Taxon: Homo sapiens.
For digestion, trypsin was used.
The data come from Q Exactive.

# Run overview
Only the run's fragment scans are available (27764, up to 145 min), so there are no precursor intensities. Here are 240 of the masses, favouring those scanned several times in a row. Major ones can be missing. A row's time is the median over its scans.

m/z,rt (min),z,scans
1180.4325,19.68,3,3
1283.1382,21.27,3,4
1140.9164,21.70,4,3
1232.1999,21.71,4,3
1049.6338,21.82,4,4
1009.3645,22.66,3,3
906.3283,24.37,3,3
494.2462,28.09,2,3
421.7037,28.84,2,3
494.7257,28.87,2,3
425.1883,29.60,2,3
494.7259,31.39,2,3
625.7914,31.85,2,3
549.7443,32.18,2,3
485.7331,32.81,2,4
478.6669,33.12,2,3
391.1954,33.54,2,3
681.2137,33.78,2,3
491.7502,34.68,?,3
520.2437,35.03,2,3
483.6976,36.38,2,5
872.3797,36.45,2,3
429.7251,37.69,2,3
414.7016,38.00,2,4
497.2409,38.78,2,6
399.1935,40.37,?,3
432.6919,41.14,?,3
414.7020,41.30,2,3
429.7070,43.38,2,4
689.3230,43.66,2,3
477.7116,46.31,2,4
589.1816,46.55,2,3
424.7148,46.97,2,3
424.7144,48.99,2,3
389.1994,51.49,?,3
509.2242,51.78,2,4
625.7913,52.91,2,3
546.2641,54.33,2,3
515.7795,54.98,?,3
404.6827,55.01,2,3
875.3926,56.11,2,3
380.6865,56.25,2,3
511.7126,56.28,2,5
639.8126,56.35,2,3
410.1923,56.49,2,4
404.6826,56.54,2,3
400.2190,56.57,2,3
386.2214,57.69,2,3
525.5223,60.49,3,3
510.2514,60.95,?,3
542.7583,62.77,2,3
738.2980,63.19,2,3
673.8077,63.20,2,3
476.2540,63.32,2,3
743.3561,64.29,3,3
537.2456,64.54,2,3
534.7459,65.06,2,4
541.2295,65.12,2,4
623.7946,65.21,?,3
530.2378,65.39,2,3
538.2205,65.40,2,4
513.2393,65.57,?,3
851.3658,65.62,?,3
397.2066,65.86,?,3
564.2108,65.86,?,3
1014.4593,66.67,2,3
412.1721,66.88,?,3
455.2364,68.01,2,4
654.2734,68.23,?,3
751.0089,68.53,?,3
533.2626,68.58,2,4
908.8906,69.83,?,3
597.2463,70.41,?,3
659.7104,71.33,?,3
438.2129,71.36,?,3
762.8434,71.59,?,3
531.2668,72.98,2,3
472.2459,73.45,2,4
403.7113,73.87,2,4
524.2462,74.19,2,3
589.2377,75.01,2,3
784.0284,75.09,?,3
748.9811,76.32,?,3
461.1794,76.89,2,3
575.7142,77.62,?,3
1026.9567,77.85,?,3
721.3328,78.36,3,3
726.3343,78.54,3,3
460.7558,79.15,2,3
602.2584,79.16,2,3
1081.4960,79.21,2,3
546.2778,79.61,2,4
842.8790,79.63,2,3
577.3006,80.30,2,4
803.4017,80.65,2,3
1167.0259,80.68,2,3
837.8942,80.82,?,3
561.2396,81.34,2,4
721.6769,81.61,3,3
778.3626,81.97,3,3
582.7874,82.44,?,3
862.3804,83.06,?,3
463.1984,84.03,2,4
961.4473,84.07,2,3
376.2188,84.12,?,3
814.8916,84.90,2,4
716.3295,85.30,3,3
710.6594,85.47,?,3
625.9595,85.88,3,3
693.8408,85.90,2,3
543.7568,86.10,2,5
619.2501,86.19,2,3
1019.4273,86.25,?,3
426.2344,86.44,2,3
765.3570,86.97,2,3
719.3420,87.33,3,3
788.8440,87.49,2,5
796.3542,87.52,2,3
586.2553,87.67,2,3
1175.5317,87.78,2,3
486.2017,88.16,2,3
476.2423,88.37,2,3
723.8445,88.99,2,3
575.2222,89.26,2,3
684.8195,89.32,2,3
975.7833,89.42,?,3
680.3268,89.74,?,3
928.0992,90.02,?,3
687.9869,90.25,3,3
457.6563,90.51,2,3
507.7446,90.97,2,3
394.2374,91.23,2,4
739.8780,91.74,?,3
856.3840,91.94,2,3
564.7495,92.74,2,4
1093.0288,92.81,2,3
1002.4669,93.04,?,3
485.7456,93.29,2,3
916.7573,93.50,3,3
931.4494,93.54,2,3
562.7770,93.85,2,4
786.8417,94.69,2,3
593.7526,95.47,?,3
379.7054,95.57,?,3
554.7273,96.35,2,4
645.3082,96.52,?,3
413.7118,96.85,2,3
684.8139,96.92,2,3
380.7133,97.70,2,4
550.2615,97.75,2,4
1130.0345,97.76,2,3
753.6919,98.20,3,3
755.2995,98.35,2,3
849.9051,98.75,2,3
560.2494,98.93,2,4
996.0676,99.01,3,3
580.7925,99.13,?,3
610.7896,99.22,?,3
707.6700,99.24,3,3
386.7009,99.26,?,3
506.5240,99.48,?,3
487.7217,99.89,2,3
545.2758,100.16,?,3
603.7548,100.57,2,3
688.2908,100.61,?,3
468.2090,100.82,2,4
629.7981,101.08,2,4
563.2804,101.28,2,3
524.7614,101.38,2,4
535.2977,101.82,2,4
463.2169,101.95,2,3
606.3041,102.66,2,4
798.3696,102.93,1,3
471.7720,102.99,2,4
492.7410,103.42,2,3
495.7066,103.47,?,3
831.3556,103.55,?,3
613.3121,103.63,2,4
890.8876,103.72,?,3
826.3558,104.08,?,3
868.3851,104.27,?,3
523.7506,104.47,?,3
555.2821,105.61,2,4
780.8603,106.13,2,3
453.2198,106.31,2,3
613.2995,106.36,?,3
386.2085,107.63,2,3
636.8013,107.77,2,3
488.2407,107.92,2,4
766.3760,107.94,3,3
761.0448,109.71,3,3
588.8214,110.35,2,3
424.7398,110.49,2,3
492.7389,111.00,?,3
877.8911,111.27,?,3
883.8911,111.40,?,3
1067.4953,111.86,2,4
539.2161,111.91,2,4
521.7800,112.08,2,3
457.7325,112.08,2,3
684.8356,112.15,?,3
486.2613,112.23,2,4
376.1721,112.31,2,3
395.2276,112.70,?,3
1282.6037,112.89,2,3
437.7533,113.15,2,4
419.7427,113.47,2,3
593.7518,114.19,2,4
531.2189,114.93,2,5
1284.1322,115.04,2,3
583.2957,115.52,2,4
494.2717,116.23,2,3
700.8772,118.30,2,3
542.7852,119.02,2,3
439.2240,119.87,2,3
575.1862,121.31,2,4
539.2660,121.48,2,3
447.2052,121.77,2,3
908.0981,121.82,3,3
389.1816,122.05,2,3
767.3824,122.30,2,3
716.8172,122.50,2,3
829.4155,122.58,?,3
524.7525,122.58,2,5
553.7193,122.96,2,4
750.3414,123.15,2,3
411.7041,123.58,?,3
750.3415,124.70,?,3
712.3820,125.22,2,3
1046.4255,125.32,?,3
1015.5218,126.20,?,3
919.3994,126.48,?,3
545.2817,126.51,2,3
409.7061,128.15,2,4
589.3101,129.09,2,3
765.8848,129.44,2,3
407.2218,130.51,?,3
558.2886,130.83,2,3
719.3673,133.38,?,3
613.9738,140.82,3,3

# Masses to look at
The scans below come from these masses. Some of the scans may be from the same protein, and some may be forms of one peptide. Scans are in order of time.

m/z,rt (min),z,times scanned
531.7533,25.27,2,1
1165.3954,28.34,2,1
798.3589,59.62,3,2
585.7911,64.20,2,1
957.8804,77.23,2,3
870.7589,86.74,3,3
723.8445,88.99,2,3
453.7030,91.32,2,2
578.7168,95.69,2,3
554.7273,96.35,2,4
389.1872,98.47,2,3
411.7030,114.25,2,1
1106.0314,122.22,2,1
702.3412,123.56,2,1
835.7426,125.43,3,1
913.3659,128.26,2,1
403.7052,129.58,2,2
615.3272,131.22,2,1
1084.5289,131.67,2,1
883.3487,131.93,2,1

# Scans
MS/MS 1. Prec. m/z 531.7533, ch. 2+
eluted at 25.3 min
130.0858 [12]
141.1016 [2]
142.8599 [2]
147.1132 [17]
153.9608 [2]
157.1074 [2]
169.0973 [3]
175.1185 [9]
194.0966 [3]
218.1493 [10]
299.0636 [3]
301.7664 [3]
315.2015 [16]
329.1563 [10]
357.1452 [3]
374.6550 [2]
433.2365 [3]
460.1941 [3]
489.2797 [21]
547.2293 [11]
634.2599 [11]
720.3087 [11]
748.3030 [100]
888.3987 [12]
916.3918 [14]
Marked peaks: 130.09 (y1-NH3) | 141.10 (int(PA-CO)) | 147.11 (y1) | 169.10 (int(PA)) | 218.15 (y2) | 315.20 (y3) | 329.16 (b3) | 374.66 (b7 2+) | 460.19 (b4) | 547.23 (b5) | 634.26 (b6) | 720.31 (a7) | 748.30 (b7) | 888.40 (a9) | 916.39 (b9)
Likeliest peptide: RGDMSSNPAK (99%)

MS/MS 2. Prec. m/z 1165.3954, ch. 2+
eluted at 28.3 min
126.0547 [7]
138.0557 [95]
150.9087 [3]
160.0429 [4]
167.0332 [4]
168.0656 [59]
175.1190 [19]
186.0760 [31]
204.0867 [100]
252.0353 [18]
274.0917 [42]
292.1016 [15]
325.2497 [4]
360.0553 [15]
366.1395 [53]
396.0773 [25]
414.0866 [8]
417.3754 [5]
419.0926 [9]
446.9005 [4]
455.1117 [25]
Marked peaks: no ion series assigned
Likeliest peptide: unknown

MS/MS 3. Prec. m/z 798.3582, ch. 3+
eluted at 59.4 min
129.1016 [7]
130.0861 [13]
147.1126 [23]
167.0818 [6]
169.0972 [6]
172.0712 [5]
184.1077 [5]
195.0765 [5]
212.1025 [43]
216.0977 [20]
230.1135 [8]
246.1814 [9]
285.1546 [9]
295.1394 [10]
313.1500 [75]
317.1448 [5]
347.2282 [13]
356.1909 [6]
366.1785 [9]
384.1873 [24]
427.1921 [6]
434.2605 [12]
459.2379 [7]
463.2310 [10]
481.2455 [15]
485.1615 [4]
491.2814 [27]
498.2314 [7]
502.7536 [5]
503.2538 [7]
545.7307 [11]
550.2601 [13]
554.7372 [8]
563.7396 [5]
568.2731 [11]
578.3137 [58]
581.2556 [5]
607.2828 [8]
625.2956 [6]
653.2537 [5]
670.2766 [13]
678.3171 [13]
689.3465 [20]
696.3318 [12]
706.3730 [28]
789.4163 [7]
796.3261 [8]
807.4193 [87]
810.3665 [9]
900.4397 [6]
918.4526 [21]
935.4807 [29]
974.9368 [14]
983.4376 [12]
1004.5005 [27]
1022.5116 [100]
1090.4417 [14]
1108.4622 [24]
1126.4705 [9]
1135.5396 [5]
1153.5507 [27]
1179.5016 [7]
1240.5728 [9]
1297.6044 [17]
Marked peaks: no ion series assigned
Likeliest peptide: none found

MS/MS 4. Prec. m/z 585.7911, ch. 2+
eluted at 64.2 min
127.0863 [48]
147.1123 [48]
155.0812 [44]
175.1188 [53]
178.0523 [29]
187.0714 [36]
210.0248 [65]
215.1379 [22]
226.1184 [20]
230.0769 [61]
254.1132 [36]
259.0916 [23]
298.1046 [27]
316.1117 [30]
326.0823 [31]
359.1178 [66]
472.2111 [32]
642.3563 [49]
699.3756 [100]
Marked peaks: 127.09 (int(GP-CO)) | 147.11 (y1) | 155.08 (int(GP)) | 230.08 (b2) | 259.09 (int(EE)) | 359.12 (b3) | 642.36 (y6) | 699.38 (y7)
Likeliest peptide: [+43.0058]-GEELGPGNVQK (85%)

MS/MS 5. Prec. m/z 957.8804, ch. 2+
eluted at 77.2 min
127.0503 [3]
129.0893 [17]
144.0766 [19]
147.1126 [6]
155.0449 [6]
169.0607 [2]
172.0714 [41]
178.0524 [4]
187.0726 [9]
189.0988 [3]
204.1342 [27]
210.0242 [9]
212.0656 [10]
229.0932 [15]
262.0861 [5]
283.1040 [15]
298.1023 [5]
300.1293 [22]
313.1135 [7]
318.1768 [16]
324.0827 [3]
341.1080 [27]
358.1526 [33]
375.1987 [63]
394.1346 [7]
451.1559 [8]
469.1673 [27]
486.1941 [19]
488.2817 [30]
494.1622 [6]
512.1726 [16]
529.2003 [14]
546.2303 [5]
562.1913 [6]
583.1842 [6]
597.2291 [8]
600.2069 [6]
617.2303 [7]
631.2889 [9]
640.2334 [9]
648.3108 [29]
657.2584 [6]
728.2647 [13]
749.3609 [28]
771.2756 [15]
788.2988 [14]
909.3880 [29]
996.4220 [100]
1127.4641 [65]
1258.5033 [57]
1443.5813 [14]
Marked peaks: 144.08 (a1) | 147.11 (y1) | 169.06 (int(GE-H2O)) | 172.07 (b1) | 187.07 (int(GE)) | 204.13 (y2) | 212.07 (b2-NH3) | 229.09 (b2) | 262.09 (int(C[+57.0215]T)) | 300.13 (int(NGQ)) | 318.18 (y3) | 341.11 (b3-NH3) | 375.20 (y4) | 488.28 (y5) | 512.17 (b5-NH3) | 529.20 (b5) | 631.29 (y6-NH3) | 640.23 (b6-NH3) | 648.31 (y6) | 657.26 (b6) | 749.36 (y7) | 771.28 (b7-NH3) | 788.30 (b7) | 909.39 (y8) | 996.42 (y9) | 1127.46 (y10) | 1258.50 (y11) | 1443.58 (y13)
Likeliest peptide: [+43.0058]-QGENGQMMSC[+57.0215]TC[+57.0215]LGNGK (60%)

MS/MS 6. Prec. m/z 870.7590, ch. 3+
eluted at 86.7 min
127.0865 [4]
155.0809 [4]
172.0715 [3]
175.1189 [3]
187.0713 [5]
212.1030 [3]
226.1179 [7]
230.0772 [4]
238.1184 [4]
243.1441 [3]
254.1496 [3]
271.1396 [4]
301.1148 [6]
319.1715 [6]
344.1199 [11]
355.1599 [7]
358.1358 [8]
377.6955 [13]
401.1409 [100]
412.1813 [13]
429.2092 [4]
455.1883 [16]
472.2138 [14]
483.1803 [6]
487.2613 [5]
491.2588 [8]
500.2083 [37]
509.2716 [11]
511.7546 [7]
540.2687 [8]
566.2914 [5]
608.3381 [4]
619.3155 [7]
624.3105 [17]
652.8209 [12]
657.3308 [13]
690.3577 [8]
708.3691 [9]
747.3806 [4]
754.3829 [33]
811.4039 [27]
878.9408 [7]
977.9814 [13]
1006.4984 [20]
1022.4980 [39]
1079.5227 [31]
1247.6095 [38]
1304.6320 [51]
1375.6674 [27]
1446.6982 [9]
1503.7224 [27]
Marked peaks: no ion series assigned
Likeliest peptide: unidentified

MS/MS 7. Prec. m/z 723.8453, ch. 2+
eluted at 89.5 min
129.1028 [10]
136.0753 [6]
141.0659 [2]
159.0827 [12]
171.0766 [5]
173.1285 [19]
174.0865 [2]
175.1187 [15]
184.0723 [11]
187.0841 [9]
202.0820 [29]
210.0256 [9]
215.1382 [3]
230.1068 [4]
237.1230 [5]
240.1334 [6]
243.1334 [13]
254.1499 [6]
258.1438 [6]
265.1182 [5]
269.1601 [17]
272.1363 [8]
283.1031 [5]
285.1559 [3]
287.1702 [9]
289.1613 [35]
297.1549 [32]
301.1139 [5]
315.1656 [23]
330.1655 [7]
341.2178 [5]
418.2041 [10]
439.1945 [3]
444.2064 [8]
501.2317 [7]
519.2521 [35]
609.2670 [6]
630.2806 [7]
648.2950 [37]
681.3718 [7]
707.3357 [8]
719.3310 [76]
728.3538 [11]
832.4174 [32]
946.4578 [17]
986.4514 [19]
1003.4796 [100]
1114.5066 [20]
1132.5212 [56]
Marked peaks: 174.09 (a2) | 175.12 (y1) | 184.07 (b2-H2O) | 202.08 (b2) | 215.14 (int(LE-CO)) | 243.13 (int(LE)) | 272.14 (y2-NH3) | 283.10 (int(EGN-H2O)) | 285.16 (int(GNL)) | 287.17 (a3) | 289.16 (y2) | 297.15 (b3-H2O) | 301.11 (int(EGN)) | 315.17 (b3) | 330.17 (int(SLE)) | 418.20 (y3) | 444.21 (b4) | 501.23 (b5) | 519.25 (y4) | 630.28 (y5-H2O) | 648.30 (y5) | 719.33 (y6) | 728.35 (b7) | 832.42 (y7) | 946.46 (y8) | 986.45 (y9-NH3) | 1003.48 (y9) | 1114.51 (y10-H2O) | 1132.52 (y10)
Likeliest peptide: [+43.0058]-ASLEGNLAETENR (85%)

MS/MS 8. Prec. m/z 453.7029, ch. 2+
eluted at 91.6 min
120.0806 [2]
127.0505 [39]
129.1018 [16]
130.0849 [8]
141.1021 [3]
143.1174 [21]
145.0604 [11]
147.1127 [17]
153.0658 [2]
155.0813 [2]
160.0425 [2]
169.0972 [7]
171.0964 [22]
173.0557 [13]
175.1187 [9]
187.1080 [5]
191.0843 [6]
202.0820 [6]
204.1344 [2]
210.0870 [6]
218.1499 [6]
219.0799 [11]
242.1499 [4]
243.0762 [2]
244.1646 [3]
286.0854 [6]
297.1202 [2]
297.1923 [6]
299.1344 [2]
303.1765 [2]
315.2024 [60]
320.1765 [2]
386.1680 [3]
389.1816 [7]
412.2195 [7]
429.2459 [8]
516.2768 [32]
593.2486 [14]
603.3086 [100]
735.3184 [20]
Compared with scan 1, this peptide measures about 156.10 Da lighter. The peaks in common include scan 1's y1, y2 and y3. Shifted by that mass: that scan's b3 to 173.06 (b2 here).
Marked peaks: 129.10 (y1-H2O) | 130.08 (y1-NH3) | 141.10 (int(PA-CO)) | 145.06 (a2) | 147.11 (y1) | 169.10 (int(PA)) | 173.06 (b2) | 191.08 (int(MS-CO)) | 202.08 (int(SN)) | 218.15 (y2) | 219.08 (int(MS)) | 286.09 (b3-H2O) | 297.19 (y3-H2O) | 299.13 (int(SNP)) | 315.20 (y3) | 386.17 (int(SSNP)) | 412.22 (y4-NH3) | 429.25 (y4) | 516.28 (y5) | 603.31 (y6)
Likeliest peptide: GDMSSNPAK (99%)

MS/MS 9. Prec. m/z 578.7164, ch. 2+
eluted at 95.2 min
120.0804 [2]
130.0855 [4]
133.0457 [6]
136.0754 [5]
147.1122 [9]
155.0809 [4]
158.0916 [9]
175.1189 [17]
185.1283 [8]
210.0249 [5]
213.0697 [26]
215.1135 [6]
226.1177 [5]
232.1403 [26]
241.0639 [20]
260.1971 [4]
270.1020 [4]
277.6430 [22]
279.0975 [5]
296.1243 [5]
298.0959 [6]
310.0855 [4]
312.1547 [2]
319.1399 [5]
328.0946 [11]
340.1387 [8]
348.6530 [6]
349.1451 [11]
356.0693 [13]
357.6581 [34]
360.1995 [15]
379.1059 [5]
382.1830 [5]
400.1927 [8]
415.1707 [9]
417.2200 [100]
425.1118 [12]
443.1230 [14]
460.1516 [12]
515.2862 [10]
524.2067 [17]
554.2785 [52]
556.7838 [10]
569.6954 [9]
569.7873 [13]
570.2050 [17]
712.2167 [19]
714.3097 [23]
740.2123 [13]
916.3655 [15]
Marked peaks: 158.09 (y1-NH3) | 175.12 (y1) | 213.07 (a2) | 215.11 (y2-NH3) | 232.14 (y2) | 241.06 (b2) | 270.10 (int(C[+57.0215]H-CO)) | 277.64 (y5 2+) | 298.10 (int(C[+57.0215]H)) | 310.09 (b3-H2O) | 328.09 (b3) | 349.15 (y6-NH3 2+) | 357.66 (y6 2+) | 360.20 (y3) | 400.19 (y4-NH3) | 415.17 (y7 2+) | 417.22 (y4) | 425.11 (b4-H2O) | 443.12 (b4) | 460.15 (int(PSDC[+57.0215])) | 554.28 (y5) | 570.21 (prec-NH3 2+) | 712.22 (a6) | 714.31 (y6) | 740.21 (b6) | 916.37 (y8)
Likeliest peptide: C[+39.9949]PSDC[+57.0215]HGQGR (75%)

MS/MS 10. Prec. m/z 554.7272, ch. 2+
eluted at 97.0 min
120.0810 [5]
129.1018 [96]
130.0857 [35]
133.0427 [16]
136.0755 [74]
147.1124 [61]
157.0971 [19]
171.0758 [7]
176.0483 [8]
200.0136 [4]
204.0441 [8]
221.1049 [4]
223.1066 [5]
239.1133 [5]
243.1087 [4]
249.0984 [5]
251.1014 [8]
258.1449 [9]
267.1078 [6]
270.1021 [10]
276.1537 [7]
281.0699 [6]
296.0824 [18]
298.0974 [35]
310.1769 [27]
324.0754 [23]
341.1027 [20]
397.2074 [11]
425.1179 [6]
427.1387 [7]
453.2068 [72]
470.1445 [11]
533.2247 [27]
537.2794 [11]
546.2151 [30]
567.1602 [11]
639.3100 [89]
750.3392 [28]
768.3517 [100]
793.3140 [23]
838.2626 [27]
Marked peaks: 129.10 (y1-H2O) | 130.09 (y1-NH3) | 133.04 (immonium C(cam)) | 136.08 (immonium Y) | 147.11 (y1) | 176.05 (a1) | 204.04 (b1) | 223.11 (int(SY-CO)) | 239.11 (int(HE-CO)) | 243.11 (int(GGQ)) | 249.10 (int(HE-H2O)) | 251.10 (int(SY)) | 267.11 (int(HE)) | 310.18 (y2) | 341.10 (b2) | 397.21 (y3) | 453.21 (y8 2+) | 470.14 (b3) | 546.22 (prec-NH3 2+) | 639.31 (y6) | 750.34 (y7-H2O) | 768.35 (y7)
Likeliest peptide: [+43.0058]-C[+57.0215]HEGGQSYK (90%)

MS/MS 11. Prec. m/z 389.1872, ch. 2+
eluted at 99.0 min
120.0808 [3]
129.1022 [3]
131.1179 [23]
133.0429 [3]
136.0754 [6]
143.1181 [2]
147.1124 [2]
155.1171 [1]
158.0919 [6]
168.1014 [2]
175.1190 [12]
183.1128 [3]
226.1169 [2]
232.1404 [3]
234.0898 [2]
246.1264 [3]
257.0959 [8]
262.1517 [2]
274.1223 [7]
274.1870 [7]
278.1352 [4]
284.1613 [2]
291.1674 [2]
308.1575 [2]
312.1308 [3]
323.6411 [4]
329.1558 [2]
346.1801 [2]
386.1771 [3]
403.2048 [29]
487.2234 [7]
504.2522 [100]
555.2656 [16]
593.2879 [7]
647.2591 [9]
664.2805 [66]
Marked peaks: 133.04 (immonium C(cam)) | 158.09 (y1-NH3) | 175.12 (y1) | 232.14 (y2) | 246.13 (a2) | 274.12 (b2) | 323.64 (y6-H2O 2+) | 329.16 (y3-NH3) | 346.18 (y3) | 386.18 (y4-NH3) | 403.20 (y4) | 487.22 (y5-NH3) | 504.25 (y5) | 647.26 (y6-NH3) | 664.28 (y6)
Likeliest peptide: IC[+57.0215]TGNGR (99%)

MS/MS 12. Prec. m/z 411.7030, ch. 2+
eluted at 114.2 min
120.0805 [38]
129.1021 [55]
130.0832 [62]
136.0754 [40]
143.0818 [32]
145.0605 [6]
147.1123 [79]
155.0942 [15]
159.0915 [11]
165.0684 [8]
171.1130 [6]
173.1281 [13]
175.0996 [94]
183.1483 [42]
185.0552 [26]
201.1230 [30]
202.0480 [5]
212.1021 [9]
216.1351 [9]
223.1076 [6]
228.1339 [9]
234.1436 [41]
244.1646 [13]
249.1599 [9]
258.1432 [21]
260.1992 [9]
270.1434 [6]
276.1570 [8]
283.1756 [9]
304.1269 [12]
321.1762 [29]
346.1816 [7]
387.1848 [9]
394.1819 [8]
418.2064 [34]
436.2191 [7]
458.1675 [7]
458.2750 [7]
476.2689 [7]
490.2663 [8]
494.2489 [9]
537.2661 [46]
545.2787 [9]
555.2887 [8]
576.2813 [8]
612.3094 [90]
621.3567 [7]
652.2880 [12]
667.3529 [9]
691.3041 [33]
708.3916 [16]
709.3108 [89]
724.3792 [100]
Marked peaks: 129.10 (y1-H2O) | 147.11 (y1) | 159.09 (immonium W) | 171.11 (b2) | 216.14 (y2-H2O) | 234.14 (y2) | 258.14 (a3) | 387.18 (b4) | 418.21 (y3-H2O) | 436.22 (y3) | 537.27 (y4) | 652.29 (y5) | 691.30 (y6-H2O) | 709.31 (y6)
Likeliest peptide: IGDTW[+15.9949]SK (90%)

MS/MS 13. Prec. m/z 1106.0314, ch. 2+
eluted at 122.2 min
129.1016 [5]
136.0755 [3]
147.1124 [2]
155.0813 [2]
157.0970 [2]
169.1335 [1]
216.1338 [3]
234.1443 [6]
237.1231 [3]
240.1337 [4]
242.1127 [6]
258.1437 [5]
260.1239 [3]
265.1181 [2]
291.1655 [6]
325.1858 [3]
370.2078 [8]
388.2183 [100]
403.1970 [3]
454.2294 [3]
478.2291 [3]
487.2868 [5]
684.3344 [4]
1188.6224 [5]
Marked peaks: 129.10 (a1) | 136.08 (immonium Y) | 147.11 (y1) | 155.08 (int(PG)) | 157.10 (b1) | 216.13 (y2-H2O) | 234.14 (y2) | 237.12 (int(TY-CO)) | 240.13 (b2-H2O) | 242.11 (int(PGS)) | 258.14 (b2) | 265.12 (int(TY)) | 291.17 (y3) | 325.19 (int(PVQ)) | 370.21 (y4-H2O) | 388.22 (y4) | 403.20 (b3-H2O) | 454.23 (int(PVQE)) | 478.23 (b4) | 487.29 (y5) | 1188.62 (y11)
Likeliest peptide: [+43.0058]-ITYGETGGNSPVQEFTVPGSK (40%)

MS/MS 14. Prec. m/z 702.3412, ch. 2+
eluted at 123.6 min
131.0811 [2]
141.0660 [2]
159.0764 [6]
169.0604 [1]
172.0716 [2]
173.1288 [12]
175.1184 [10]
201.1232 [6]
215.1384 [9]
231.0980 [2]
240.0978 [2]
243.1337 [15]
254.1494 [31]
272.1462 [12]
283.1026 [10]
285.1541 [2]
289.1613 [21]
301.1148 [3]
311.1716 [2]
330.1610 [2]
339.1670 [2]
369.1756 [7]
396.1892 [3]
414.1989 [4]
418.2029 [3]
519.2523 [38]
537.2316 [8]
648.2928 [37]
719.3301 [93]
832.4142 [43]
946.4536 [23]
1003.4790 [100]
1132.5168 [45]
Against scan 7, this peptide measures about 43.01 Da lighter. Shared peaks include scan 7's y3, y4, y5, y6, y7, y8, y9 and y10. Moved by the same mass: scan 7's b2 to 159.08.
Marked peaks: 131.08 (a2) | 141.07 (b2-H2O) | 159.08 (b2) | 172.07 (int(GN)) | 173.13 (int(SL-CO)) | 175.12 (y1) | 201.12 (int(SL)) | 215.14 (int(LE-CO)) | 231.10 (int(ET)) | 243.13 (int(LE)) | 254.15 (b3-H2O) | 283.10 (int(EGN-H2O)) | 285.15 (int(GNL)) | 289.16 (y2) | 301.11 (int(EGN)) | 414.20 (int(LEGN)) | 418.20 (y3) | 519.25 (y4) | 648.29 (y5) | 719.33 (y6) | 832.41 (y7) | 946.45 (y8) | 1003.48 (y9) | 1132.52 (y10)
Likeliest peptide: ASLEGNLAETENR (99%)

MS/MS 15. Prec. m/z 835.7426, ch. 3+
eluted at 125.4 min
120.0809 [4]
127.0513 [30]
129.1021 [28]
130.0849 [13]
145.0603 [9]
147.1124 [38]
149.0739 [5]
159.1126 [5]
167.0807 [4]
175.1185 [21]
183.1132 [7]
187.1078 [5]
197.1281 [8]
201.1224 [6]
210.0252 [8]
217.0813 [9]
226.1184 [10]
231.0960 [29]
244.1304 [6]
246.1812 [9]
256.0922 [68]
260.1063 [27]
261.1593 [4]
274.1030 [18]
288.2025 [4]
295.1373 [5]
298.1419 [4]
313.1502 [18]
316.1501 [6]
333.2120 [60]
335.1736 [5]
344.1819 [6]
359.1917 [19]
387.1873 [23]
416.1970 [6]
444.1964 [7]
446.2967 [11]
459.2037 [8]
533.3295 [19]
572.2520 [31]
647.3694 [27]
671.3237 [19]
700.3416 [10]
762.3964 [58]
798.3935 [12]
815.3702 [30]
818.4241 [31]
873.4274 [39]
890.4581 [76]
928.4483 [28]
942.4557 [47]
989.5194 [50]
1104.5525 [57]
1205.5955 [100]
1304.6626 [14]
Marked peaks: 129.10 (y1-H2O) | 130.08 (y1-NH3) | 145.06 (b1) | 147.11 (y1) | 159.11 (int(SV-CO)) | 183.11 (int(VT-H2O)) | 187.11 (int(SV)) | 201.12 (int(VT)) | 217.08 (int(TD)) | 244.13 (int(DK)) | 246.18 (y2) | 256.09 (b2-H2O) | 260.11 (int(QM)) | 274.10 (b2) | 295.14 (int(PSQ-H2O)) | 313.15 (int(PSQ)) | 316.15 (int(VTD)) | 333.21 (y3) | 359.19 (a3) | 387.19 (b3) | 446.30 (y4) | 533.33 (y5) | 572.25 (int(PSQMQ)) | 647.37 (y6) | 762.40 (y7) | 873.43 (y8-NH3) | 890.46 (y8) | 942.46 (b8) | 989.52 (y9) | 1104.55 (y10) | 1205.60 (y11) | 1304.66 (y12)
Likeliest peptide: [+43.0058]-TEIDKPSQMQVTDVQDNSISVK (90%)

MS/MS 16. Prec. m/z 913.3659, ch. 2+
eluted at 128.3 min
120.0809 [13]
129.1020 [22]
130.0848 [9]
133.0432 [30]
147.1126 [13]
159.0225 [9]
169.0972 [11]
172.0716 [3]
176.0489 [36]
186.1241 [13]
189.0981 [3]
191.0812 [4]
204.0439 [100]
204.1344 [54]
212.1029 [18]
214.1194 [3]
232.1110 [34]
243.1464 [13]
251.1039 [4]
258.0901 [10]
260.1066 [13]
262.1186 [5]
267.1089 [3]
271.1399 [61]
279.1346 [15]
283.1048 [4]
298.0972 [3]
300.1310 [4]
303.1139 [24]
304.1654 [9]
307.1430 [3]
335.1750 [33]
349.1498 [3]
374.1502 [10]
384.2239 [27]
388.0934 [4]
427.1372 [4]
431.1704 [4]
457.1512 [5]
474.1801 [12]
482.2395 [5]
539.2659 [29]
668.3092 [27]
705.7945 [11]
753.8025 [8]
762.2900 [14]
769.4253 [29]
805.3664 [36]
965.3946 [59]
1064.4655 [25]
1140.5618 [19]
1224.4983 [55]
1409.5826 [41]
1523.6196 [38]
Marked peaks: 120.08 (immonium F) | 129.10 (y1-H2O) | 130.08 (y1-NH3) | 133.04 (immonium C(cam)) | 147.11 (y1) | 172.07 (int(NG)) | 176.05 (a1) | 186.12 (y2-H2O) | 204.04 (b1) | 204.13 (y2) | 214.12 (int(VN)) | 232.11 (int(C[+57.0215]V-CO)) | 260.11 (int(C[+57.0215]V)) | 267.11 (int(HE)) | 271.14 (int(VNG)) | 298.10 (int(C[+57.0215]H)) | 300.13 (int(NGQ)) | 303.11 (b2) | 335.18 (y3) | 427.14 (int(C[+57.0215]HE)) | 457.15 (b4-NH3) | 474.18 (b4) | 482.24 (y4) | 539.27 (y5) | 668.31 (y6) | 753.80 (y13-NH3 2+) | 805.37 (y7) | 965.39 (y8) | 1064.47 (y9) | 1224.50 (y10) | 1409.58 (y12) | 1523.62 (y13)
Likeliest peptide: [+43.0058]-C[+57.0215]VNGQC[+57.0215]VC[+57.0215]HEGFMGK (90%)

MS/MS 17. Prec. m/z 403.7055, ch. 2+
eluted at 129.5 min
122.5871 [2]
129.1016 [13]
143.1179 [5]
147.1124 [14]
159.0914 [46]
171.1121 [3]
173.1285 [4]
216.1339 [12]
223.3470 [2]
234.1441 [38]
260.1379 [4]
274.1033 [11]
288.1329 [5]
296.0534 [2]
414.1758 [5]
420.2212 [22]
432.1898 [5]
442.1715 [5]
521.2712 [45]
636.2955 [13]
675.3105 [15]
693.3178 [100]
Compared with scan 12, the neutral mass is about 16.00 Da lighter. The peaks in common include that scan's b2, y1 and y2. Moved by the same mass: scan 12's y3 to 420.22, y4 to 521.27, y5 to 636.30, y6 to 693.32.
Marked peaks: 129.10 (y1-H2O) | 143.12 (a2) | 147.11 (y1) | 159.09 (immonium W) | 171.11 (b2) | 216.13 (y2-H2O) | 234.14 (y2) | 260.14 (int(TW-CO)) | 274.10 (int(GDT)) | 288.13 (int(TW)) | 420.22 (y3) | 521.27 (y4) | 636.30 (y5) | 675.31 (y6-H2O) | 693.32 (y6)
Likeliest peptide: IGDTWSK (99%)

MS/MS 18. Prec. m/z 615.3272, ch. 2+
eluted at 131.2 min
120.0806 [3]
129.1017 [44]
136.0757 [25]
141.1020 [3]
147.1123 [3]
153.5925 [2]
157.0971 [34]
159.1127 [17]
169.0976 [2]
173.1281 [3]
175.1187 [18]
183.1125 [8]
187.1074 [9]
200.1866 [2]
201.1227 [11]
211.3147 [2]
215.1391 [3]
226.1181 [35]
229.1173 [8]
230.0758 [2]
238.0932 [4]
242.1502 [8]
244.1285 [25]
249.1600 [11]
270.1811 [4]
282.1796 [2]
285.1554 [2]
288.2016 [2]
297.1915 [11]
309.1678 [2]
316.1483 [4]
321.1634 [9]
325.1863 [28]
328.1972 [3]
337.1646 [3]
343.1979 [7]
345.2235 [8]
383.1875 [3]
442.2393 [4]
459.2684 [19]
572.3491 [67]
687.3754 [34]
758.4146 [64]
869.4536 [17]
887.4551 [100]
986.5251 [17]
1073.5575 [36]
Marked peaks: 129.10 (a1) | 157.10 (b1) | 159.11 (int(SV-CO)) | 169.10 (int(SV-H2O)) | 175.12 (y1) | 187.11 (int(SV)) | 201.12 (int(VE-CO)) | 226.12 (b2-H2O) | 229.12 (int(VE)) | 244.13 (b2) | 285.16 (int(ING)) | 288.20 (y2) | 316.15 (int(SVE)) | 325.19 (b3-H2O) | 328.20 (y3-NH3) | 343.20 (b3) | 345.22 (y3) | 442.24 (y4-NH3) | 459.27 (y4) | 572.35 (y5) | 687.38 (y6) | 758.41 (y7) | 869.45 (y8-H2O) | 887.46 (y8) | 986.53 (y9) | 1073.56 (y10)
Likeliest peptide: [+43.0058]-LSVEADINGLR (90%)

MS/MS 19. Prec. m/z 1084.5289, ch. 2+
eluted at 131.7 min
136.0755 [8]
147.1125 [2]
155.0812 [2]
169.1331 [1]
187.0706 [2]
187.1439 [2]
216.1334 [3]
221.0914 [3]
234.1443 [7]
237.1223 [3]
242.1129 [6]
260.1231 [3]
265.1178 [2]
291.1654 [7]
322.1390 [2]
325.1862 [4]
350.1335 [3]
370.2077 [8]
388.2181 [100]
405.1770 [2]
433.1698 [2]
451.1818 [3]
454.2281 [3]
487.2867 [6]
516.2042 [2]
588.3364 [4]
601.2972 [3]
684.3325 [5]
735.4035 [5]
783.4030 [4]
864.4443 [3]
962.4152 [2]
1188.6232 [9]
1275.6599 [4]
Marked peaks: 136.08 (immonium Y) | 147.11 (y1) | 155.08 (int(PG)) | 187.07 (int(GE)) | 187.14 (a2) | 216.13 (y2-H2O) | 221.09 (int(YG)) | 234.14 (y2) | 237.12 (int(TY-CO)) | 242.11 (int(PGS)) | 265.12 (int(TY)) | 291.17 (y3) | 322.14 (int(TYG)) | 325.19 (int(PVQ)) | 350.13 (int(YGE)) | 370.21 (y4-H2O) | 388.22 (y4) | 405.18 (int(QEF)) | 451.18 (int(TYGE)) | 454.23 (int(PVQE)) | 487.29 (y5) | 588.34 (y6) | 601.30 (int(PVQEF)) | 735.40 (y7) | 864.44 (y8) | 962.42 (b10-H2O) | 1188.62 (y11) | 1275.66 (y12)
Likeliest peptide: ITYGETGGNSPVQEFTVPGSK (99%)

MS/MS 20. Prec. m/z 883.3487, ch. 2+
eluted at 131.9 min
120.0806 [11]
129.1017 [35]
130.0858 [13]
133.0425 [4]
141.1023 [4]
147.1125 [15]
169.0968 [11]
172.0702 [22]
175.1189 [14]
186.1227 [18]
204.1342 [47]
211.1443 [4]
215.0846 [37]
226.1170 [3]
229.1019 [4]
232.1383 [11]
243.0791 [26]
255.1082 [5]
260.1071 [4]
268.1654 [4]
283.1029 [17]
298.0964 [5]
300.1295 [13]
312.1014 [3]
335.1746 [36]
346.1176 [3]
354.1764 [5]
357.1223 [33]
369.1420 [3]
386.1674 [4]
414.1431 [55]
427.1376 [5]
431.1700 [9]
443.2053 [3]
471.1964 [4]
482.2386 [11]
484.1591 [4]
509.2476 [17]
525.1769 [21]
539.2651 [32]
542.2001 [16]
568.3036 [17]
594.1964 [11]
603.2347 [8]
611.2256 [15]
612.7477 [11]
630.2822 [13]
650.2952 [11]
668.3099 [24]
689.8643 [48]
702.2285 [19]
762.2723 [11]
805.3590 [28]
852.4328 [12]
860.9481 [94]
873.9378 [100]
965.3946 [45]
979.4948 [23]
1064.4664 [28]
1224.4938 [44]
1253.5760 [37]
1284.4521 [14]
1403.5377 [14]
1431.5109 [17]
Relative to scan 16, the neutral mass is about 60.03 Da lighter. The peaks in common include scan 16's y3, y4, y5, y6, y7, y8, y9 and y10. Moved by the same mass: scan 16's b2 to 243.08, b4 to 414.14.
Marked peaks: 120.08 (immonium F) | 129.10 (y1-H2O) | 130.09 (y1-NH3) | 133.04 (immonium C(cam)) | 147.11 (y1) | 172.07 (int(NG)) | 186.12 (y2-H2O) | 204.13 (y2) | 215.08 (a2) | 243.08 (b2) | 260.11 (int(C[+57.0215]V)) | 298.10 (int(C[+57.0215]H)) | 300.13 (int(NGQ)) | 335.17 (y3) | 346.12 (int(GQC[+57.0215])) | 357.12 (b3) | 414.14 (b4) | 427.14 (int(C[+57.0215]HE)) | 471.20 (int(HEGF)) | 482.24 (y4) | 484.16 (int(C[+57.0215]HEG)) | 525.18 (b5-NH3) | 539.27 (y5) | 542.20 (b5) | 612.75 (y10 2+) | 650.30 (y6-H2O) | 668.31 (y6) | 702.23 (b6) | 805.36 (y7) | 965.39 (y8) | 1064.47 (y9) | 1224.49 (y10) | 1284.45 (b11) | 1431.51 (b12)
Likeliest peptide: C[+39.9949]VNGQC[+57.0215]VC[+57.0215]HEGFMGK (75%)

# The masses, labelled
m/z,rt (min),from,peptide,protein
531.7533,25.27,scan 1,RGDMSSNPAK,TNC
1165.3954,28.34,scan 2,unknown,-
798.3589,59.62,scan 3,unknown,-
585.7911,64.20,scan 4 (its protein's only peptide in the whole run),[+43.0058]-GEELGPGNVQK,MTCH2 (rests on one peptide)
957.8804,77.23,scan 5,[+43.0058]-QGENGQMMSC[+57.0215]TC[+57.0215]LGNGK (uncertain),"FN1, if the peptide is right"
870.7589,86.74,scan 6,unknown,-
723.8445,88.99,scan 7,[+43.0058]-ASLEGNLAETENR,"KRT17 (or a close relative), a contaminant"
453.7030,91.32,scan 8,GDMSSNPAK,TNC
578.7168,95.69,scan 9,C[+39.9949]PSDC[+57.0215]HGQGR (uncertain),"TNC, if the peptide is right"
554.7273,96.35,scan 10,[+43.0058]-C[+57.0215]HEGGQSYK,FN1
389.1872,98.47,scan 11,IC[+57.0215]TGNGR,FN1
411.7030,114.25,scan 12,IGDTW[+15.9949]SK,FN1
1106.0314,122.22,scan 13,[+43.0058]-ITYGETGGNSPVQEFTVPGSK (only a guess),"FN1, if the peptide is right"
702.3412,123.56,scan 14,ASLEGNLAETENR,"KRT17 (or a close relative), a contaminant"
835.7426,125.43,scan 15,[+43.0058]-TEIDKPSQMQVTDVQDNSISVK,FN1
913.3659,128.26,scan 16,[+43.0058]-C[+57.0215]VNGQC[+57.0215]VC[+57.0215]HEGFMGK,TNC
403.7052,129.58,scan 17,IGDTWSK,FN1
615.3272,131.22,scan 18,[+43.0058]-LSVEADINGLR,"KRT17 (or a close relative), a contaminant"
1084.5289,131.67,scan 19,ITYGETGGNSPVQEFTVPGSK,FN1
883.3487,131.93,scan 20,C[+39.9949]VNGQC[+57.0215]VC[+57.0215]HEGFMGK (uncertain),"TNC, if the peptide is right"

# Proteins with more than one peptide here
- Scans 1, 8 and 16: 3 peptides of Tenascin (TNC, P24821). These scans cover residues 542-556 and 877-886 of its 2201 residues. Scans 9 and 20 may belong here too.
- Scans 7, 14 and 18: 2 peptides of Keratin, type I cytoskeletal 17 (KRT17, Q04695), a common contaminant. These scans cover residues 181-191 and 322-334 of its 432 residues.
- Scans 10, 11, 12, 15, 17 and 19: 5 peptides of Fibronectin (FN1, P02751). These scans cover residues 141-149, 242-248, 259-265, 1571-1591 and 1631-1652 of its 2477 residues. Scans 5 and 13 may belong here too.